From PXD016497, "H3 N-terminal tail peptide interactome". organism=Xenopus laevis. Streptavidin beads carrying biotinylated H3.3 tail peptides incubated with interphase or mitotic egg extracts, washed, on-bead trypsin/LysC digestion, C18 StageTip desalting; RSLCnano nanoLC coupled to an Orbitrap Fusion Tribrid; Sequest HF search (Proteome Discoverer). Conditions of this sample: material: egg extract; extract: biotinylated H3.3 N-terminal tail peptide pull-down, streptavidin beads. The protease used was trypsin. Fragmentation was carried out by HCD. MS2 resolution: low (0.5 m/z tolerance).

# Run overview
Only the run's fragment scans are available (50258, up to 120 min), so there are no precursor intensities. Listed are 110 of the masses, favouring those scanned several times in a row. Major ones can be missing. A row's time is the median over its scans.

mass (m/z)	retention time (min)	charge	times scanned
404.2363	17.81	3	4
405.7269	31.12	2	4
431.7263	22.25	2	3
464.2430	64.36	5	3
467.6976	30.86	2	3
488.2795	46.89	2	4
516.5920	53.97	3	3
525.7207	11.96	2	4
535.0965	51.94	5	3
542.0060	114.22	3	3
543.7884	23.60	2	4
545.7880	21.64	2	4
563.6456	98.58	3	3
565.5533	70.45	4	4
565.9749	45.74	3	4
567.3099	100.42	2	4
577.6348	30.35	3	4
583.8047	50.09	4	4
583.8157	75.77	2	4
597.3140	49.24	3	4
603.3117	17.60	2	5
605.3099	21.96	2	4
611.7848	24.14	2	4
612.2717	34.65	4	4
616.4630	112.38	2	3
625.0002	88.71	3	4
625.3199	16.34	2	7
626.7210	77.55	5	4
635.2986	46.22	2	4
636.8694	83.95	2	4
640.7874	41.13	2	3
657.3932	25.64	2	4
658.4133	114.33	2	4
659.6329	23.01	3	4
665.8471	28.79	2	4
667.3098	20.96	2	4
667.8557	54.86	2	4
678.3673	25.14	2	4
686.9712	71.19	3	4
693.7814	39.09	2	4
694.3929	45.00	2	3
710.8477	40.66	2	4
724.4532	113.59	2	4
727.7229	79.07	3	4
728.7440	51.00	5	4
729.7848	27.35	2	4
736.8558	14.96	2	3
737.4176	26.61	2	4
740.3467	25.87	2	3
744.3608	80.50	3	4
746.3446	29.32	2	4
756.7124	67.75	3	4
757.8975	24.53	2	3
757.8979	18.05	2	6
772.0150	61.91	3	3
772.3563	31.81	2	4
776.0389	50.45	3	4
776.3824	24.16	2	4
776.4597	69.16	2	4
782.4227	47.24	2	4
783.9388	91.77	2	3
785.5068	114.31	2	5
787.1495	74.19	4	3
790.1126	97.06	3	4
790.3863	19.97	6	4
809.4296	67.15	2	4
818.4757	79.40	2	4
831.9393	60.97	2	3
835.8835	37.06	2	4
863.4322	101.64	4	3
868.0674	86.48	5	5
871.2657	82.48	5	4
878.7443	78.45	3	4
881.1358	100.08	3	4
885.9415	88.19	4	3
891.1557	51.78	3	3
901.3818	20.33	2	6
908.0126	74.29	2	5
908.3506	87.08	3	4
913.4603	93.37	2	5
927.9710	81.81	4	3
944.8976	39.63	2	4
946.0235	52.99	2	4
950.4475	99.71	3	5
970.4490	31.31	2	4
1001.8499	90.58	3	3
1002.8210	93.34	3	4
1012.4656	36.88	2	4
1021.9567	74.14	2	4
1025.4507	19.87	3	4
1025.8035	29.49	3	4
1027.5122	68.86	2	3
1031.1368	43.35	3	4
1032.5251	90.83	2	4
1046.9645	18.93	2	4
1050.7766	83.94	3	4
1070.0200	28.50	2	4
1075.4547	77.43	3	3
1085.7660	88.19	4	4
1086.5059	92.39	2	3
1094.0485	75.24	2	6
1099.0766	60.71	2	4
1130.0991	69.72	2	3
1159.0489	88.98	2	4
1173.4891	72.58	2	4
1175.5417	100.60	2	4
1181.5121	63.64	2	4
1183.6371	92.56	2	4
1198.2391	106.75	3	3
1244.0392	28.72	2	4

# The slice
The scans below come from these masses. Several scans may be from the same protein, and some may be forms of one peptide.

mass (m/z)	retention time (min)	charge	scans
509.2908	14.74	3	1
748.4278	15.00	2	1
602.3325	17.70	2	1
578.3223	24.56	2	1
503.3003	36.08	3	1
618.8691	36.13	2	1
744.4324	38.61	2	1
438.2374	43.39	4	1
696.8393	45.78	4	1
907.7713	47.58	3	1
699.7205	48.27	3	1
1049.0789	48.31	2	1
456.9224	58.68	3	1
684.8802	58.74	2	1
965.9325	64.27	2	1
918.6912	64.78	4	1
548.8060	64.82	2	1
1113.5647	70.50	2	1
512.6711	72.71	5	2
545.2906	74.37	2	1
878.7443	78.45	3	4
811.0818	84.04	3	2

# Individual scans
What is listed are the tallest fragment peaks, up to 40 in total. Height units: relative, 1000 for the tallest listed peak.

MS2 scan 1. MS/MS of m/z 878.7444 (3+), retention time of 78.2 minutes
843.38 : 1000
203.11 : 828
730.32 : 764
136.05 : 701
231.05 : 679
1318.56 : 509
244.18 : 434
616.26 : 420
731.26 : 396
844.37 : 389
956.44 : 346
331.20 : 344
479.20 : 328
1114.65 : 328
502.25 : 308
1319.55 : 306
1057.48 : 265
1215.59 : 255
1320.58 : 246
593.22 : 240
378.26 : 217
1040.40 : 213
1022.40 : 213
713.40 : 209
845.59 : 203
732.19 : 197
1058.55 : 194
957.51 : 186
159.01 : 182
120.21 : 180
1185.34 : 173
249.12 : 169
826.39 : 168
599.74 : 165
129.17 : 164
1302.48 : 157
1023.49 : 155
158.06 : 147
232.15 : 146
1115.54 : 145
Marked peaks: none
Putative peptide: no reliable match

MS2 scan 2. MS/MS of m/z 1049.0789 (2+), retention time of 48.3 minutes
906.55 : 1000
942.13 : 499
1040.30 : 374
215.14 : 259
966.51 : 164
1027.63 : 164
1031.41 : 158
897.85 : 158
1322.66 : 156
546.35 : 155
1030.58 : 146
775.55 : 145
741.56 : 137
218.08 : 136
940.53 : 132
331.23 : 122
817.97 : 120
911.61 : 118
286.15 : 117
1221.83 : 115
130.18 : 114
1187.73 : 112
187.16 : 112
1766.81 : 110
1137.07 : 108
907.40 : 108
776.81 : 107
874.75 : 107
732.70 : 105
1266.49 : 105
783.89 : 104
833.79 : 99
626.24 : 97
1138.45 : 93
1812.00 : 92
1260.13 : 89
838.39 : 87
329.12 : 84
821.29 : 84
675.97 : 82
Marked peaks:
ion	m/z
y2	218.08
y3	331.23
y5	546.35
y7	775.55
y16	1812.00
y16(2+)	906.55
y17(2+)	942.13
b2	215.14
b3	286.15
b9	911.61
b12	1322.66
b16	1766.81
b17(2+)	940.53
y1-NH3	130.18
a2	187.16
a7	626.24
p-H2O(2+)	1040.30
Putative peptide: TLAPSIATRPQWTQTNLAK 0.90

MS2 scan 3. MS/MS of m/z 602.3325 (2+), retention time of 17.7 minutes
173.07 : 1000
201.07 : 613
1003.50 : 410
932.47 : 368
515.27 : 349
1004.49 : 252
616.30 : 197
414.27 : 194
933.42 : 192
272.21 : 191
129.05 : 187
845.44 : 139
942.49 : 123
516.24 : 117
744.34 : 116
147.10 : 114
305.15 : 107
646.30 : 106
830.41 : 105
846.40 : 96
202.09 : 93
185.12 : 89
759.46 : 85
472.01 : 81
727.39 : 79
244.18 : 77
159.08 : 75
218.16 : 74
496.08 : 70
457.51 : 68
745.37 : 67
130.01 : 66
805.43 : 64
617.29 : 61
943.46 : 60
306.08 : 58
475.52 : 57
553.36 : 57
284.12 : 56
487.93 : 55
Marked peaks:
ion	m/z
y1	147.10
y2	218.16
y3	305.15
y5	515.27
y6	616.30
y7	744.34
y8	845.44
y9	932.47
y10	1003.50
b2	201.07
b3	272.21
y1-H2O	129.05
y7-NH3	727.39
y8-H2O(2+)	414.27
a2	173.07
a3	244.18
y5 M+1	516.24
y6 M+1	617.29
y7 M+1	745.37
y8 M+1	846.40
y9 M+1	933.42
y10 M+1	1004.49
Putative peptide: SLASTQTPLSAK 0.99

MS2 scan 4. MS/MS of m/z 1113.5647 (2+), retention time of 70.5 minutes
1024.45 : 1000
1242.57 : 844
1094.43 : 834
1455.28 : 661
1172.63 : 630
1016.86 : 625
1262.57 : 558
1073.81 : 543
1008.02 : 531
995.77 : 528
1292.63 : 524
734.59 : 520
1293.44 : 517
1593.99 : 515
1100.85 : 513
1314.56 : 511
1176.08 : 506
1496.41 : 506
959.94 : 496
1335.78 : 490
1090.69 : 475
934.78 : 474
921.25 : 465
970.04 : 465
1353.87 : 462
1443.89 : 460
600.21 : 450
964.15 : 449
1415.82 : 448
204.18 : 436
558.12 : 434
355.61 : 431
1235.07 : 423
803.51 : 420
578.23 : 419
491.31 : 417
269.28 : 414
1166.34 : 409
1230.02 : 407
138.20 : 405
Marked peaks: none
Putative peptide: unidentified

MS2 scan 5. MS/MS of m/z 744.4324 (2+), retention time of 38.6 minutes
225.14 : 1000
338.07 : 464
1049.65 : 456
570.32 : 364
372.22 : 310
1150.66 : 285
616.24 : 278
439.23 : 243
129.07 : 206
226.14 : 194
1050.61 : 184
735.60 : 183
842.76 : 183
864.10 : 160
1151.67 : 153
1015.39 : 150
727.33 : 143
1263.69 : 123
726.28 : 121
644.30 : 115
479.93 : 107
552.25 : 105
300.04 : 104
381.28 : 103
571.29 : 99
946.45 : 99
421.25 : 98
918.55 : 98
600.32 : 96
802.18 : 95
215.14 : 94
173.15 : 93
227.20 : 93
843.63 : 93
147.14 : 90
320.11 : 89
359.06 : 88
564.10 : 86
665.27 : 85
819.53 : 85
Marked peaks:
ion	m/z
y1	147.14
y3	372.22
y5	570.32
y10	1049.65
y11	1150.66
y12	1263.69
b2	225.14
b3	338.07
b4	439.23
b8	819.53
b9	918.55
y1-H2O	129.07
y5-H2O	552.25
b3-H2O	320.11
b4-H2O	421.25
p-H2O(2+)	735.60
y5 M+1	571.29
y10 M+1	1050.61
y11 M+1	1151.67
Putative peptide: SHITPVLAVPTPQK 0.99

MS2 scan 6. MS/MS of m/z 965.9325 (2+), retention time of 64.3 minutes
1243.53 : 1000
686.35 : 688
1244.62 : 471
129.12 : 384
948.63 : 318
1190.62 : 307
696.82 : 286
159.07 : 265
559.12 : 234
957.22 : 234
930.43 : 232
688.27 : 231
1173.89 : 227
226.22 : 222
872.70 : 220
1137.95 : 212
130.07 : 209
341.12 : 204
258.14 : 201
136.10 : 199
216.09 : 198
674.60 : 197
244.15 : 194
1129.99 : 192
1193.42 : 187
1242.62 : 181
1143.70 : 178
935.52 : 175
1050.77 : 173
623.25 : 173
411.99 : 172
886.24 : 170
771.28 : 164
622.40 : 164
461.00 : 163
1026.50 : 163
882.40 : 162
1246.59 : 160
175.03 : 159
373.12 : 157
Marked peaks:
ion	m/z
y6	686.35
y8	930.43
y11	1243.53
y11(2+)	622.40
b4	559.12
b5	688.27
y1-H2O	129.12
b3-H2O	411.99
b7-H2O	882.40
y11 M+1	1244.62
Putative peptide: WENEEPDTEDPLDTIK 0.80 or other 0.20

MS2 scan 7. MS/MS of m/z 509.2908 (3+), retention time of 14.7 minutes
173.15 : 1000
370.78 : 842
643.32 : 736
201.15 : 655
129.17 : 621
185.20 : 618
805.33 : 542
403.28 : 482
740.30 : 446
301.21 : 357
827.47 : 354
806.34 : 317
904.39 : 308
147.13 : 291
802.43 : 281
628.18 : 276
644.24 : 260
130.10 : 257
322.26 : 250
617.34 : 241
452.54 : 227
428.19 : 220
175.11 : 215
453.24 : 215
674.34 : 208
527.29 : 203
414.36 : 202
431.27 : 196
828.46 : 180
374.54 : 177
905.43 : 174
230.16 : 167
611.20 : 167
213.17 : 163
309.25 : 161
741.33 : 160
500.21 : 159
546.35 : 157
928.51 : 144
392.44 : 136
Marked peaks:
ion	m/z
y1	147.13
y3	301.21
y6	617.34
y6(2+)	309.25
y8	827.47
y8(2+)	414.36
y9	928.51
y12(2+)	628.18
b2	201.15
y1-H2O	129.17
a2	173.15
y8 M+1	828.46
Putative peptide: SLAPTQTPLSTKPGK 0.99

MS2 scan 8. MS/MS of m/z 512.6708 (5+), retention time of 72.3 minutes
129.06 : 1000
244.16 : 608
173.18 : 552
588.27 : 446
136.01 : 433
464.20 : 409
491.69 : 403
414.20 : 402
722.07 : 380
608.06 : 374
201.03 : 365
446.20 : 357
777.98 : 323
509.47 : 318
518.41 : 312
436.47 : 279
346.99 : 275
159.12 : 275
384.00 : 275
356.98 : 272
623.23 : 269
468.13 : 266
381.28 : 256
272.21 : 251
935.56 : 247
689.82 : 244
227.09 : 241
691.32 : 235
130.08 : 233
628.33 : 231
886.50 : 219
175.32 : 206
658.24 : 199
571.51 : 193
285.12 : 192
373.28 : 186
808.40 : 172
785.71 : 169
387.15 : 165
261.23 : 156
Marked peaks:
ion	m/z
y2	244.16
y3	381.28
y6	808.40
y11(2+)	722.07
y15(2+)	935.56
b4	464.20
y1-H2O	129.06
y2-NH3	227.09
b4-H2O	446.20
y9(2+) or b11-H2O(2+)	608.06
immonium Y	136.01
immonium W	159.12
Putative peptide: KFSTPEVSLQDIYKDWIQHPK 0.90

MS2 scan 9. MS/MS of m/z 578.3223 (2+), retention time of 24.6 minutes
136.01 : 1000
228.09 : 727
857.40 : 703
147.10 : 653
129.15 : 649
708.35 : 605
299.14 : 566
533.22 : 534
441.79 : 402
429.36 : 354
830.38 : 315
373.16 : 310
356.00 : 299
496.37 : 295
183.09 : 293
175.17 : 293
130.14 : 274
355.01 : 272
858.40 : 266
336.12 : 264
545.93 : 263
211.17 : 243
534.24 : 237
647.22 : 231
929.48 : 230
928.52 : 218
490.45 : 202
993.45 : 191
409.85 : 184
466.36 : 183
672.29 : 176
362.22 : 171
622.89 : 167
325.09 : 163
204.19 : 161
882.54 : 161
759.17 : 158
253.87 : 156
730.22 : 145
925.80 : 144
Marked peaks:
ion	m/z
y1	147.10
y5	533.22
y6	647.22
y8	857.40
y8(2+)	429.36
y9	928.52
b2	228.09
b3	299.14
y1-H2O	129.15
b2-NH3	211.17
y5 M+1	534.24
y8 M+1	858.40
Putative peptide: LNAPLNPTTSK 0.99

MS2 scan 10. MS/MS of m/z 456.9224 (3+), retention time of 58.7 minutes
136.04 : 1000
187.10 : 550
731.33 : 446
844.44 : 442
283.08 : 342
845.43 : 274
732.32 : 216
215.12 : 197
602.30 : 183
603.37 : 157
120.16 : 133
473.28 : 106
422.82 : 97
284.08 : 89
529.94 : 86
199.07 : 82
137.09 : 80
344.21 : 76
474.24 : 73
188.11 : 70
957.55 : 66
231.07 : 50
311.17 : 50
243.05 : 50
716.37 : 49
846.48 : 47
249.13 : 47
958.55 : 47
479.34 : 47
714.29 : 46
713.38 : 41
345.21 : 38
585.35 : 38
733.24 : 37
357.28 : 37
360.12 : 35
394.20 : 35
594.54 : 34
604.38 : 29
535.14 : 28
Marked peaks:
ion	m/z
y3	360.12
y4	473.28
y5	602.30
y6	731.33
y7	844.44
y7(2+)	422.82
y8	957.55
y8(2+)	479.34
y9(2+)	529.94
b2	311.17
y2-NH3	187.10
y5-NH3	585.35
y6-H2O	713.38
y6-NH3	714.29
y6-H2O(2+)	357.28
b3-H2O	394.20
a2	283.08
immonium F	120.16
immonium Y	136.04
y6 M+1	732.32
y7 M+1	845.43
y8 M+1	958.55
Putative peptide: YFTIIEELRGK 0.99

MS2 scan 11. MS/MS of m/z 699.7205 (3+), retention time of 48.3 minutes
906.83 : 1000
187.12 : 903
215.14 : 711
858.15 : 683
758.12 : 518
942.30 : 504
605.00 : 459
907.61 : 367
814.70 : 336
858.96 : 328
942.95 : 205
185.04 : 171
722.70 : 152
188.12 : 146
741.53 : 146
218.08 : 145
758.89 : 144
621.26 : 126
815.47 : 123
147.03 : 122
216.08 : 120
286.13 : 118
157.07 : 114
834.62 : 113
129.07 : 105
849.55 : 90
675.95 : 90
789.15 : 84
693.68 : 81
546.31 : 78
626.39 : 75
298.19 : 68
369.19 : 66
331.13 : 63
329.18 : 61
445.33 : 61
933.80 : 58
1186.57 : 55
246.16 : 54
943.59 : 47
The same neutral mass as scan 2, in a different charge state and at about the same time. The peaks in common include scan 2's b2, b3, y2, y3, y5, y16(2+) and y17(2+).
Marked peaks:
ion	m/z
y1	147.03
y2	218.08
y3	331.13
y4	445.33
y5	546.31
y10	1186.57
y12(2+)	722.70
y13(2+)	758.12
y14(2+)	814.70
y15(2+)	858.15
y16(2+)	906.83
y16(3+)	605.00
y17(2+)	942.30
b2	215.14
b3	286.13
y1-H2O	129.07
y8-H2O	943.59
a2	187.12
a7	626.39
p-H2O(3+)	693.68
Putative peptide: TLAPSIATRPQWTQTNLAK 0.99

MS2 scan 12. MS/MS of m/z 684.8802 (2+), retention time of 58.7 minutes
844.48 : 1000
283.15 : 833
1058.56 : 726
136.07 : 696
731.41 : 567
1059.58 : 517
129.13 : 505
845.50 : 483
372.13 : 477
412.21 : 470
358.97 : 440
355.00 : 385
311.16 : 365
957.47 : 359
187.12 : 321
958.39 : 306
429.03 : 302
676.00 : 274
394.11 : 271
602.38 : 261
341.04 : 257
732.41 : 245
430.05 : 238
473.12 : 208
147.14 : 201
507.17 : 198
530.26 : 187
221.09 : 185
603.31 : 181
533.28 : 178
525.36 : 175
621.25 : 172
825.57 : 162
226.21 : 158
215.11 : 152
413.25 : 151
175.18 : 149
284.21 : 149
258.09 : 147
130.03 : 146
The same neutral mass as scan 10, at another charge and at about the same time. The peaks in common include that scan's b2, y5, y6, y7 and y8.
Marked peaks:
ion	m/z
y1	147.14
y5	602.38
y6	731.41
y7	844.48
y8	957.47
y9	1058.56
b2	311.16
b3	412.21
b4	525.36
y1-H2O	129.13
y2-NH3	187.12
b3-H2O	394.11
b4-H2O	507.17
a2	283.15
p-H2O(2+)	676.00
b3 M+1	413.25
y6 M+1	732.41
y7 M+1	845.50
y9 M+1	1059.58
Putative peptide: YFTIIEELRGK 0.99

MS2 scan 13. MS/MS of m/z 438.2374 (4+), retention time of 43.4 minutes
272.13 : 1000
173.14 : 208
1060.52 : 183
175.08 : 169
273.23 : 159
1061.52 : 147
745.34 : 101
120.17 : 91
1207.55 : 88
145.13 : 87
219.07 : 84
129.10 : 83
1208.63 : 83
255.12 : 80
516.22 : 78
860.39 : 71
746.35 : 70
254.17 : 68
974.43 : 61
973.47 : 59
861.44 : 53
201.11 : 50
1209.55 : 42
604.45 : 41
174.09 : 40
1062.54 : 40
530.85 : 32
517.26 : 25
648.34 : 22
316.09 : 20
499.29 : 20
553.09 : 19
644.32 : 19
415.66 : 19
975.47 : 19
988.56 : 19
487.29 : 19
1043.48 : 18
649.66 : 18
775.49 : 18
Marked peaks:
ion	m/z
y1	175.08
y8(3+)	316.09
b2	272.13
b3(2+)	201.11
b8	973.47
b9	1060.52
b9(2+)	530.85
b10	1207.55
b10(2+)	604.45
b2-H2O	254.17
b2-NH3	255.12
immonium F	120.17
b9 M+1	1061.52
b10 M+1	1208.63
Putative peptide: DREAWFPASFVRLR 0.30 or SIDFRIQQLQAM[Oxidation]KR 0.25 or other 0.45

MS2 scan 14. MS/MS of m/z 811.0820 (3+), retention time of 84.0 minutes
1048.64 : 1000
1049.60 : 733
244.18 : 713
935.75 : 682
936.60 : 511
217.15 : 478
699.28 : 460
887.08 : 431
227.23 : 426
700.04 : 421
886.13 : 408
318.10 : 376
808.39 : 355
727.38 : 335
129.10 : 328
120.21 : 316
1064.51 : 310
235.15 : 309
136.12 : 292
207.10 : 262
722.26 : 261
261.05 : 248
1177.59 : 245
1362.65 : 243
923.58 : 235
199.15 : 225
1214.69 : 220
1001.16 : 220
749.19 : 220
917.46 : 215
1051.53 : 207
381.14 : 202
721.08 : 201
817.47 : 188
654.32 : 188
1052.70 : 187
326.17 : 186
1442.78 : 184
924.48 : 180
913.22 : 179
Relative to scan 8, the neutral mass is about 128.09 Da lighter. The peaks in common include scan 8's y2, y3, y6, y11(2+) and y15(2+).
Marked peaks:
ion	m/z
y2	244.18
y3	381.14
y6	808.39
y7	923.58
y8	1051.53
y9	1214.69
y11	1442.78
y11(2+)	722.26
y14(2+)	886.13
y15(2+)	935.75
y17(2+)	1048.64
b2	235.15
y1-H2O	129.10
b3-H2O	318.10
b12-H2O	1362.65
a2	207.10
b2-H2O or b4(2+)	217.15
immonium F	120.21
immonium Y	136.12
Putative peptide: FSTPEVSLQDIYKDWIQHPK 0.99

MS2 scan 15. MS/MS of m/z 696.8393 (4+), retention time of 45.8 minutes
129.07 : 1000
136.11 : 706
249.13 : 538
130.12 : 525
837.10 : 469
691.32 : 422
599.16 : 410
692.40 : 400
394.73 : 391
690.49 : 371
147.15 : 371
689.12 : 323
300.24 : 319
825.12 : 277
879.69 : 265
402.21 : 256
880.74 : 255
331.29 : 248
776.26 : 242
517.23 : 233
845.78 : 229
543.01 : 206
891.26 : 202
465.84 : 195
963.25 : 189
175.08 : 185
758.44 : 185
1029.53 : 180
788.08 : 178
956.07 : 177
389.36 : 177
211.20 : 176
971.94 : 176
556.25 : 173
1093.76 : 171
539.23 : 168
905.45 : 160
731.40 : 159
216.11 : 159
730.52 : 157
Marked peaks: none
Putative peptide: none found

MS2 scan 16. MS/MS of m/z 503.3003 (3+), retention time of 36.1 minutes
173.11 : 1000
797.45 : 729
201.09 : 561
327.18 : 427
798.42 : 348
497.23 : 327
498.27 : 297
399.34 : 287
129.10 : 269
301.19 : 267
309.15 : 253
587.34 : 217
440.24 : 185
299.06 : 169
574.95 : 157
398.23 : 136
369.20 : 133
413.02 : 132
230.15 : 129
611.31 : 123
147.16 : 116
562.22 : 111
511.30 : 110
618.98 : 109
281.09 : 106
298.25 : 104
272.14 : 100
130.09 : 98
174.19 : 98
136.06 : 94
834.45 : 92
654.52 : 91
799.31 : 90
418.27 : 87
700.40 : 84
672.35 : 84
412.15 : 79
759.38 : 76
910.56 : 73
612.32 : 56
Marked peaks:
ion	m/z
y1	147.16
y3	301.19
y6	587.34
y7	700.40
y8	797.45
y8(2+)	399.34
y9	910.56
y12(2+)	618.98
y12(3+)	413.02
y13(2+)	654.52
b2	201.09
b3	272.14
b4	369.20
y1-H2O	129.10
y4-NH3	412.15
b14-H2O(2+)	672.35
a2	173.11
p-H2O(3+)	497.23
y8 M+1	798.42
Putative peptide: SLAPTQIPLSAKPGK 0.99

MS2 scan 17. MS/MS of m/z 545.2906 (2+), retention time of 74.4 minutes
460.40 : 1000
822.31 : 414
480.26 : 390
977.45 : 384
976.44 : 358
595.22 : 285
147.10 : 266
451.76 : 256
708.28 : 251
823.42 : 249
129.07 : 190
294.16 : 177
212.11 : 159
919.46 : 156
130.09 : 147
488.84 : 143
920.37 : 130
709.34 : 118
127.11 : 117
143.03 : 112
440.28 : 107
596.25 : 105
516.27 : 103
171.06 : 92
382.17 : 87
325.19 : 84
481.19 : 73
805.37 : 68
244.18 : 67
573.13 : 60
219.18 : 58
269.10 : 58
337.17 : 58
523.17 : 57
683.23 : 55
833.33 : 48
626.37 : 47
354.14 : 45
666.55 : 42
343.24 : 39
Marked peaks:
ion	m/z
y1	147.10
y2	294.16
y3	480.26
y4	595.22
y5	708.28
y6	822.31
y7	919.46
y7(2+)	460.40
y8	976.44
y8(2+)	488.84
b2	171.06
b4	382.17
y1-H2O	129.07
y6-NH3	805.37
a2	143.03
a4	354.14
y3 M+1	481.19
y4 M+1	596.25
y5 M+1	709.34
y6 M+1	823.42
Putative peptide: LGPNLDWFK 0.99

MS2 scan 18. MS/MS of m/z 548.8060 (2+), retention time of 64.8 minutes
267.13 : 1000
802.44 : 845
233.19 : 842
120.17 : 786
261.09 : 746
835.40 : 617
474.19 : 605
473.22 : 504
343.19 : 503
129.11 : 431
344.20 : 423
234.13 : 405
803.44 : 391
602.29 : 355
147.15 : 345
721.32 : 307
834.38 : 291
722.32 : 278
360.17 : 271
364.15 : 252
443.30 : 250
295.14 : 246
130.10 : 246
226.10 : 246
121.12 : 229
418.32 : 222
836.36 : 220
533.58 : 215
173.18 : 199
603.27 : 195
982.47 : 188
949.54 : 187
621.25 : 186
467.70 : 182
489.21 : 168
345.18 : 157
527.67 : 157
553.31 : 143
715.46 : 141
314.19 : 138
Marked peaks:
ion	m/z
y1	147.15
y2	261.09
y3	360.17
y4	489.21
y5	602.29
y6	715.46
y7	802.44
y8	949.54
b2	295.14
y1-H2O	129.11
y3-NH3	343.19
b3-H2O	364.15
a2	267.13
y7 M+1	803.44
Putative peptide: FFSIIEVNK 0.65 or FFSLIEVNK 0.30

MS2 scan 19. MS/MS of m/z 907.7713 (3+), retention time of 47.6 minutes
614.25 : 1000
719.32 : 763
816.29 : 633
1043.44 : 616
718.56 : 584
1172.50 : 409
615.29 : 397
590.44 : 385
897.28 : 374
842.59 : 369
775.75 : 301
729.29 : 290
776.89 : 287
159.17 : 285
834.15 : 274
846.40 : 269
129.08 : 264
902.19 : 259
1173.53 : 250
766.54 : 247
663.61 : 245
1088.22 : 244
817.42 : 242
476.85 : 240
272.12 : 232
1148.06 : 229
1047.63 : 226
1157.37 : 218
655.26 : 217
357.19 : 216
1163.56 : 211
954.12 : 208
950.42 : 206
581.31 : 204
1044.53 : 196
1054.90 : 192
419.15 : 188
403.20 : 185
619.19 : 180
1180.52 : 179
Marked peaks: none
Putative peptide: none found

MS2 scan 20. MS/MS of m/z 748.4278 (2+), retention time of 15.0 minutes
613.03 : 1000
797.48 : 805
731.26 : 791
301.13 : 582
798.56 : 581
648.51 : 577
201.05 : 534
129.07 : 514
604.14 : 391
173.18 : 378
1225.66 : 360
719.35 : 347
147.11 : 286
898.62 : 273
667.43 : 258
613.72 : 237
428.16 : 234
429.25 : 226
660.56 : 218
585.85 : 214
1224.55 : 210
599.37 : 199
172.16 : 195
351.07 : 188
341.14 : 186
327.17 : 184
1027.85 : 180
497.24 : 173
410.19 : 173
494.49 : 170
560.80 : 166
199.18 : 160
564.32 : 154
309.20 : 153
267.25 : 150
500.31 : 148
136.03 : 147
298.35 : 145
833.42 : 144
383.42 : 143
Marked peaks:
ion	m/z
y1	147.11
y3	301.13
y4	429.25
y5	500.31
y8	797.48
y9	898.62
y11(2+)	564.32
y12	1224.55
y12(2+)	613.03
y13(2+)	648.51
b2	201.05
y1-H2O	129.07
b4-H2O	351.07
a2	173.18
a4	341.14
Putative peptide: SLAPTQTPLSAKPGK 0.99

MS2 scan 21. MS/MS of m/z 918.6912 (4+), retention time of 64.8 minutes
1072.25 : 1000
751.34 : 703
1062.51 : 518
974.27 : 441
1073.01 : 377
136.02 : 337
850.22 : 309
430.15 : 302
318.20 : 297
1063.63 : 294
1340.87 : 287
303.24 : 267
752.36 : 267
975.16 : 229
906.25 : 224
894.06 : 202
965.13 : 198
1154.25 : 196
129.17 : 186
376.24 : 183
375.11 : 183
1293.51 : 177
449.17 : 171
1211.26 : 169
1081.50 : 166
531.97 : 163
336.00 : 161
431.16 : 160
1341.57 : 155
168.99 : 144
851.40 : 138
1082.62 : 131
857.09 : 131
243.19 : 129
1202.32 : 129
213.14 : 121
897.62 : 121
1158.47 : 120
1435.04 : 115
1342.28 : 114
Marked peaks:
ion	m/z
y4	430.15
y7	751.34
y7(2+)	376.24
y8	850.22
y10	1062.51
y10(2+)	531.97
y18(2+)	974.27
y20(2+)	1072.25
y24(2+)	1340.87
y24(3+)	894.06
y26(2+)	1435.04
b3	336.00
b4	449.17
b29(3+)	1081.50
y18-H2O(2+)	965.13
immonium Y	136.02
y7 M+1	752.36
y8 M+1	851.40
y10 M+1	1063.63
Putative peptide: YTALLNQSTPYNYPVPVRDDGNMPDVPSHPADK 0.90

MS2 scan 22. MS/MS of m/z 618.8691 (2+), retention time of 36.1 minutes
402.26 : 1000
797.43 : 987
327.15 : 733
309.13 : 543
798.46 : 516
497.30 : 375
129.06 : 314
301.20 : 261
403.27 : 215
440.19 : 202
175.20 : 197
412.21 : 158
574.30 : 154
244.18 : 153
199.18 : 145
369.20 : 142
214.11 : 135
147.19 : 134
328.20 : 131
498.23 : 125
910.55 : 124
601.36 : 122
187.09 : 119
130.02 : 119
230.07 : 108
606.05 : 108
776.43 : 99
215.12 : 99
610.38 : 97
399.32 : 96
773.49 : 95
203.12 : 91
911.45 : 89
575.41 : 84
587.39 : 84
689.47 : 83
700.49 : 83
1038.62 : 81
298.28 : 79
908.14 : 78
Against scan 16, this peptide measures about 271.16 Da lighter. Shared peaks include that scan's y1, y3, y6, y7, y8, y8(2+) and y9.
Marked peaks:
ion	m/z
y1	147.19
y3	301.20
y6	587.39
y7	700.49
y8	797.43
y8(2+)	399.32
y9	910.55
y10	1038.62
b2	199.18
b3	327.15
b4	440.19
y1-H2O	129.06
y2-NH3	187.09
b3-H2O	309.13
a4 or y4-NH3	412.21
y8 M+1	798.46
y9 M+1	911.45
Putative peptide: PTQIPLSAKPGK 0.99

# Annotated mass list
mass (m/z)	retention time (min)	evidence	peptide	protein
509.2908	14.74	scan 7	SLAPTQTPLSTKPGK	tcof1.S
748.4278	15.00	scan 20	SLAPTQTPLSAKPGK	tcof1.S
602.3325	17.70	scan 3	SLASTQTPLSAK	tcof1.S
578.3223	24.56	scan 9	LNAPLNPTTSK	tcof1.S
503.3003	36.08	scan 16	SLAPTQIPLSAKPGK	tcof1.S
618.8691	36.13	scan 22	PTQIPLSAKPGK	tcof1.S
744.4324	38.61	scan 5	SHITPVLAVPTPQK	tcof1.S
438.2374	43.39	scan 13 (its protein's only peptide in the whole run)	DREAWFPASFVRLR (only a guess)	spata13.S, if the peptide is right (rests on one peptide)
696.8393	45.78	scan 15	unknown	-
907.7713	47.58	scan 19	unknown	-
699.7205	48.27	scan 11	TLAPSIATRPQWTQTNLAK	tcof1.S
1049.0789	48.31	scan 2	TLAPSIATRPQWTQTNLAK	tcof1.S
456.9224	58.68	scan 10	YFTIIEELRGK	Keratin, type I cytoskeletal 19 (A0A974BS38) (or a close relative)
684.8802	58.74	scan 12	YFTIIEELRGK	Keratin, type I cytoskeletal 19 (A0A974BS38) (or a close relative)
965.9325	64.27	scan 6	WENEEPDTEDPLDTIK (uncertain)	znf84.L, if the peptide is right
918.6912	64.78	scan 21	YTALLNQSTPYNYPVPVRDDGNMPDVPSHPADK	ndufa3.S
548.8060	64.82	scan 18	FFSIIEVNK (I or L uncertain)	rpa1
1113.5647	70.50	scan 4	unknown	-
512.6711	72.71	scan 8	KFSTPEVSLQDIYKDWIQHPK	tcof1.S
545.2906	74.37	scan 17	LGPNLDWFK	ndufa3.S
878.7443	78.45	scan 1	unknown	-
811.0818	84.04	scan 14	FSTPEVSLQDIYKDWIQHPK	tcof1.S

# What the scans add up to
- Scans 2, 3, 5, 7, 8, 9, 11, 14, 16, 20 and 22: 10 peptides of Treacher Collins-Franceschetti syndrome 1 S homeolog isoform X1 (tcof1.S, A0A8J0UYA2). These scans cover residues 35-55, 404-418, 524-535, 584-598, 704-718, 894-912, 1280-1290 and 1408-1421 of its 1649 residues.
- Scans 17 and 21: 2 peptides of NADH dehydrogenase [ubiquinone] 1 alpha subcomplex subunit 3 (ndufa3.S, A0A974CDT0). These scans cover residues 43-84 of its 86 residues.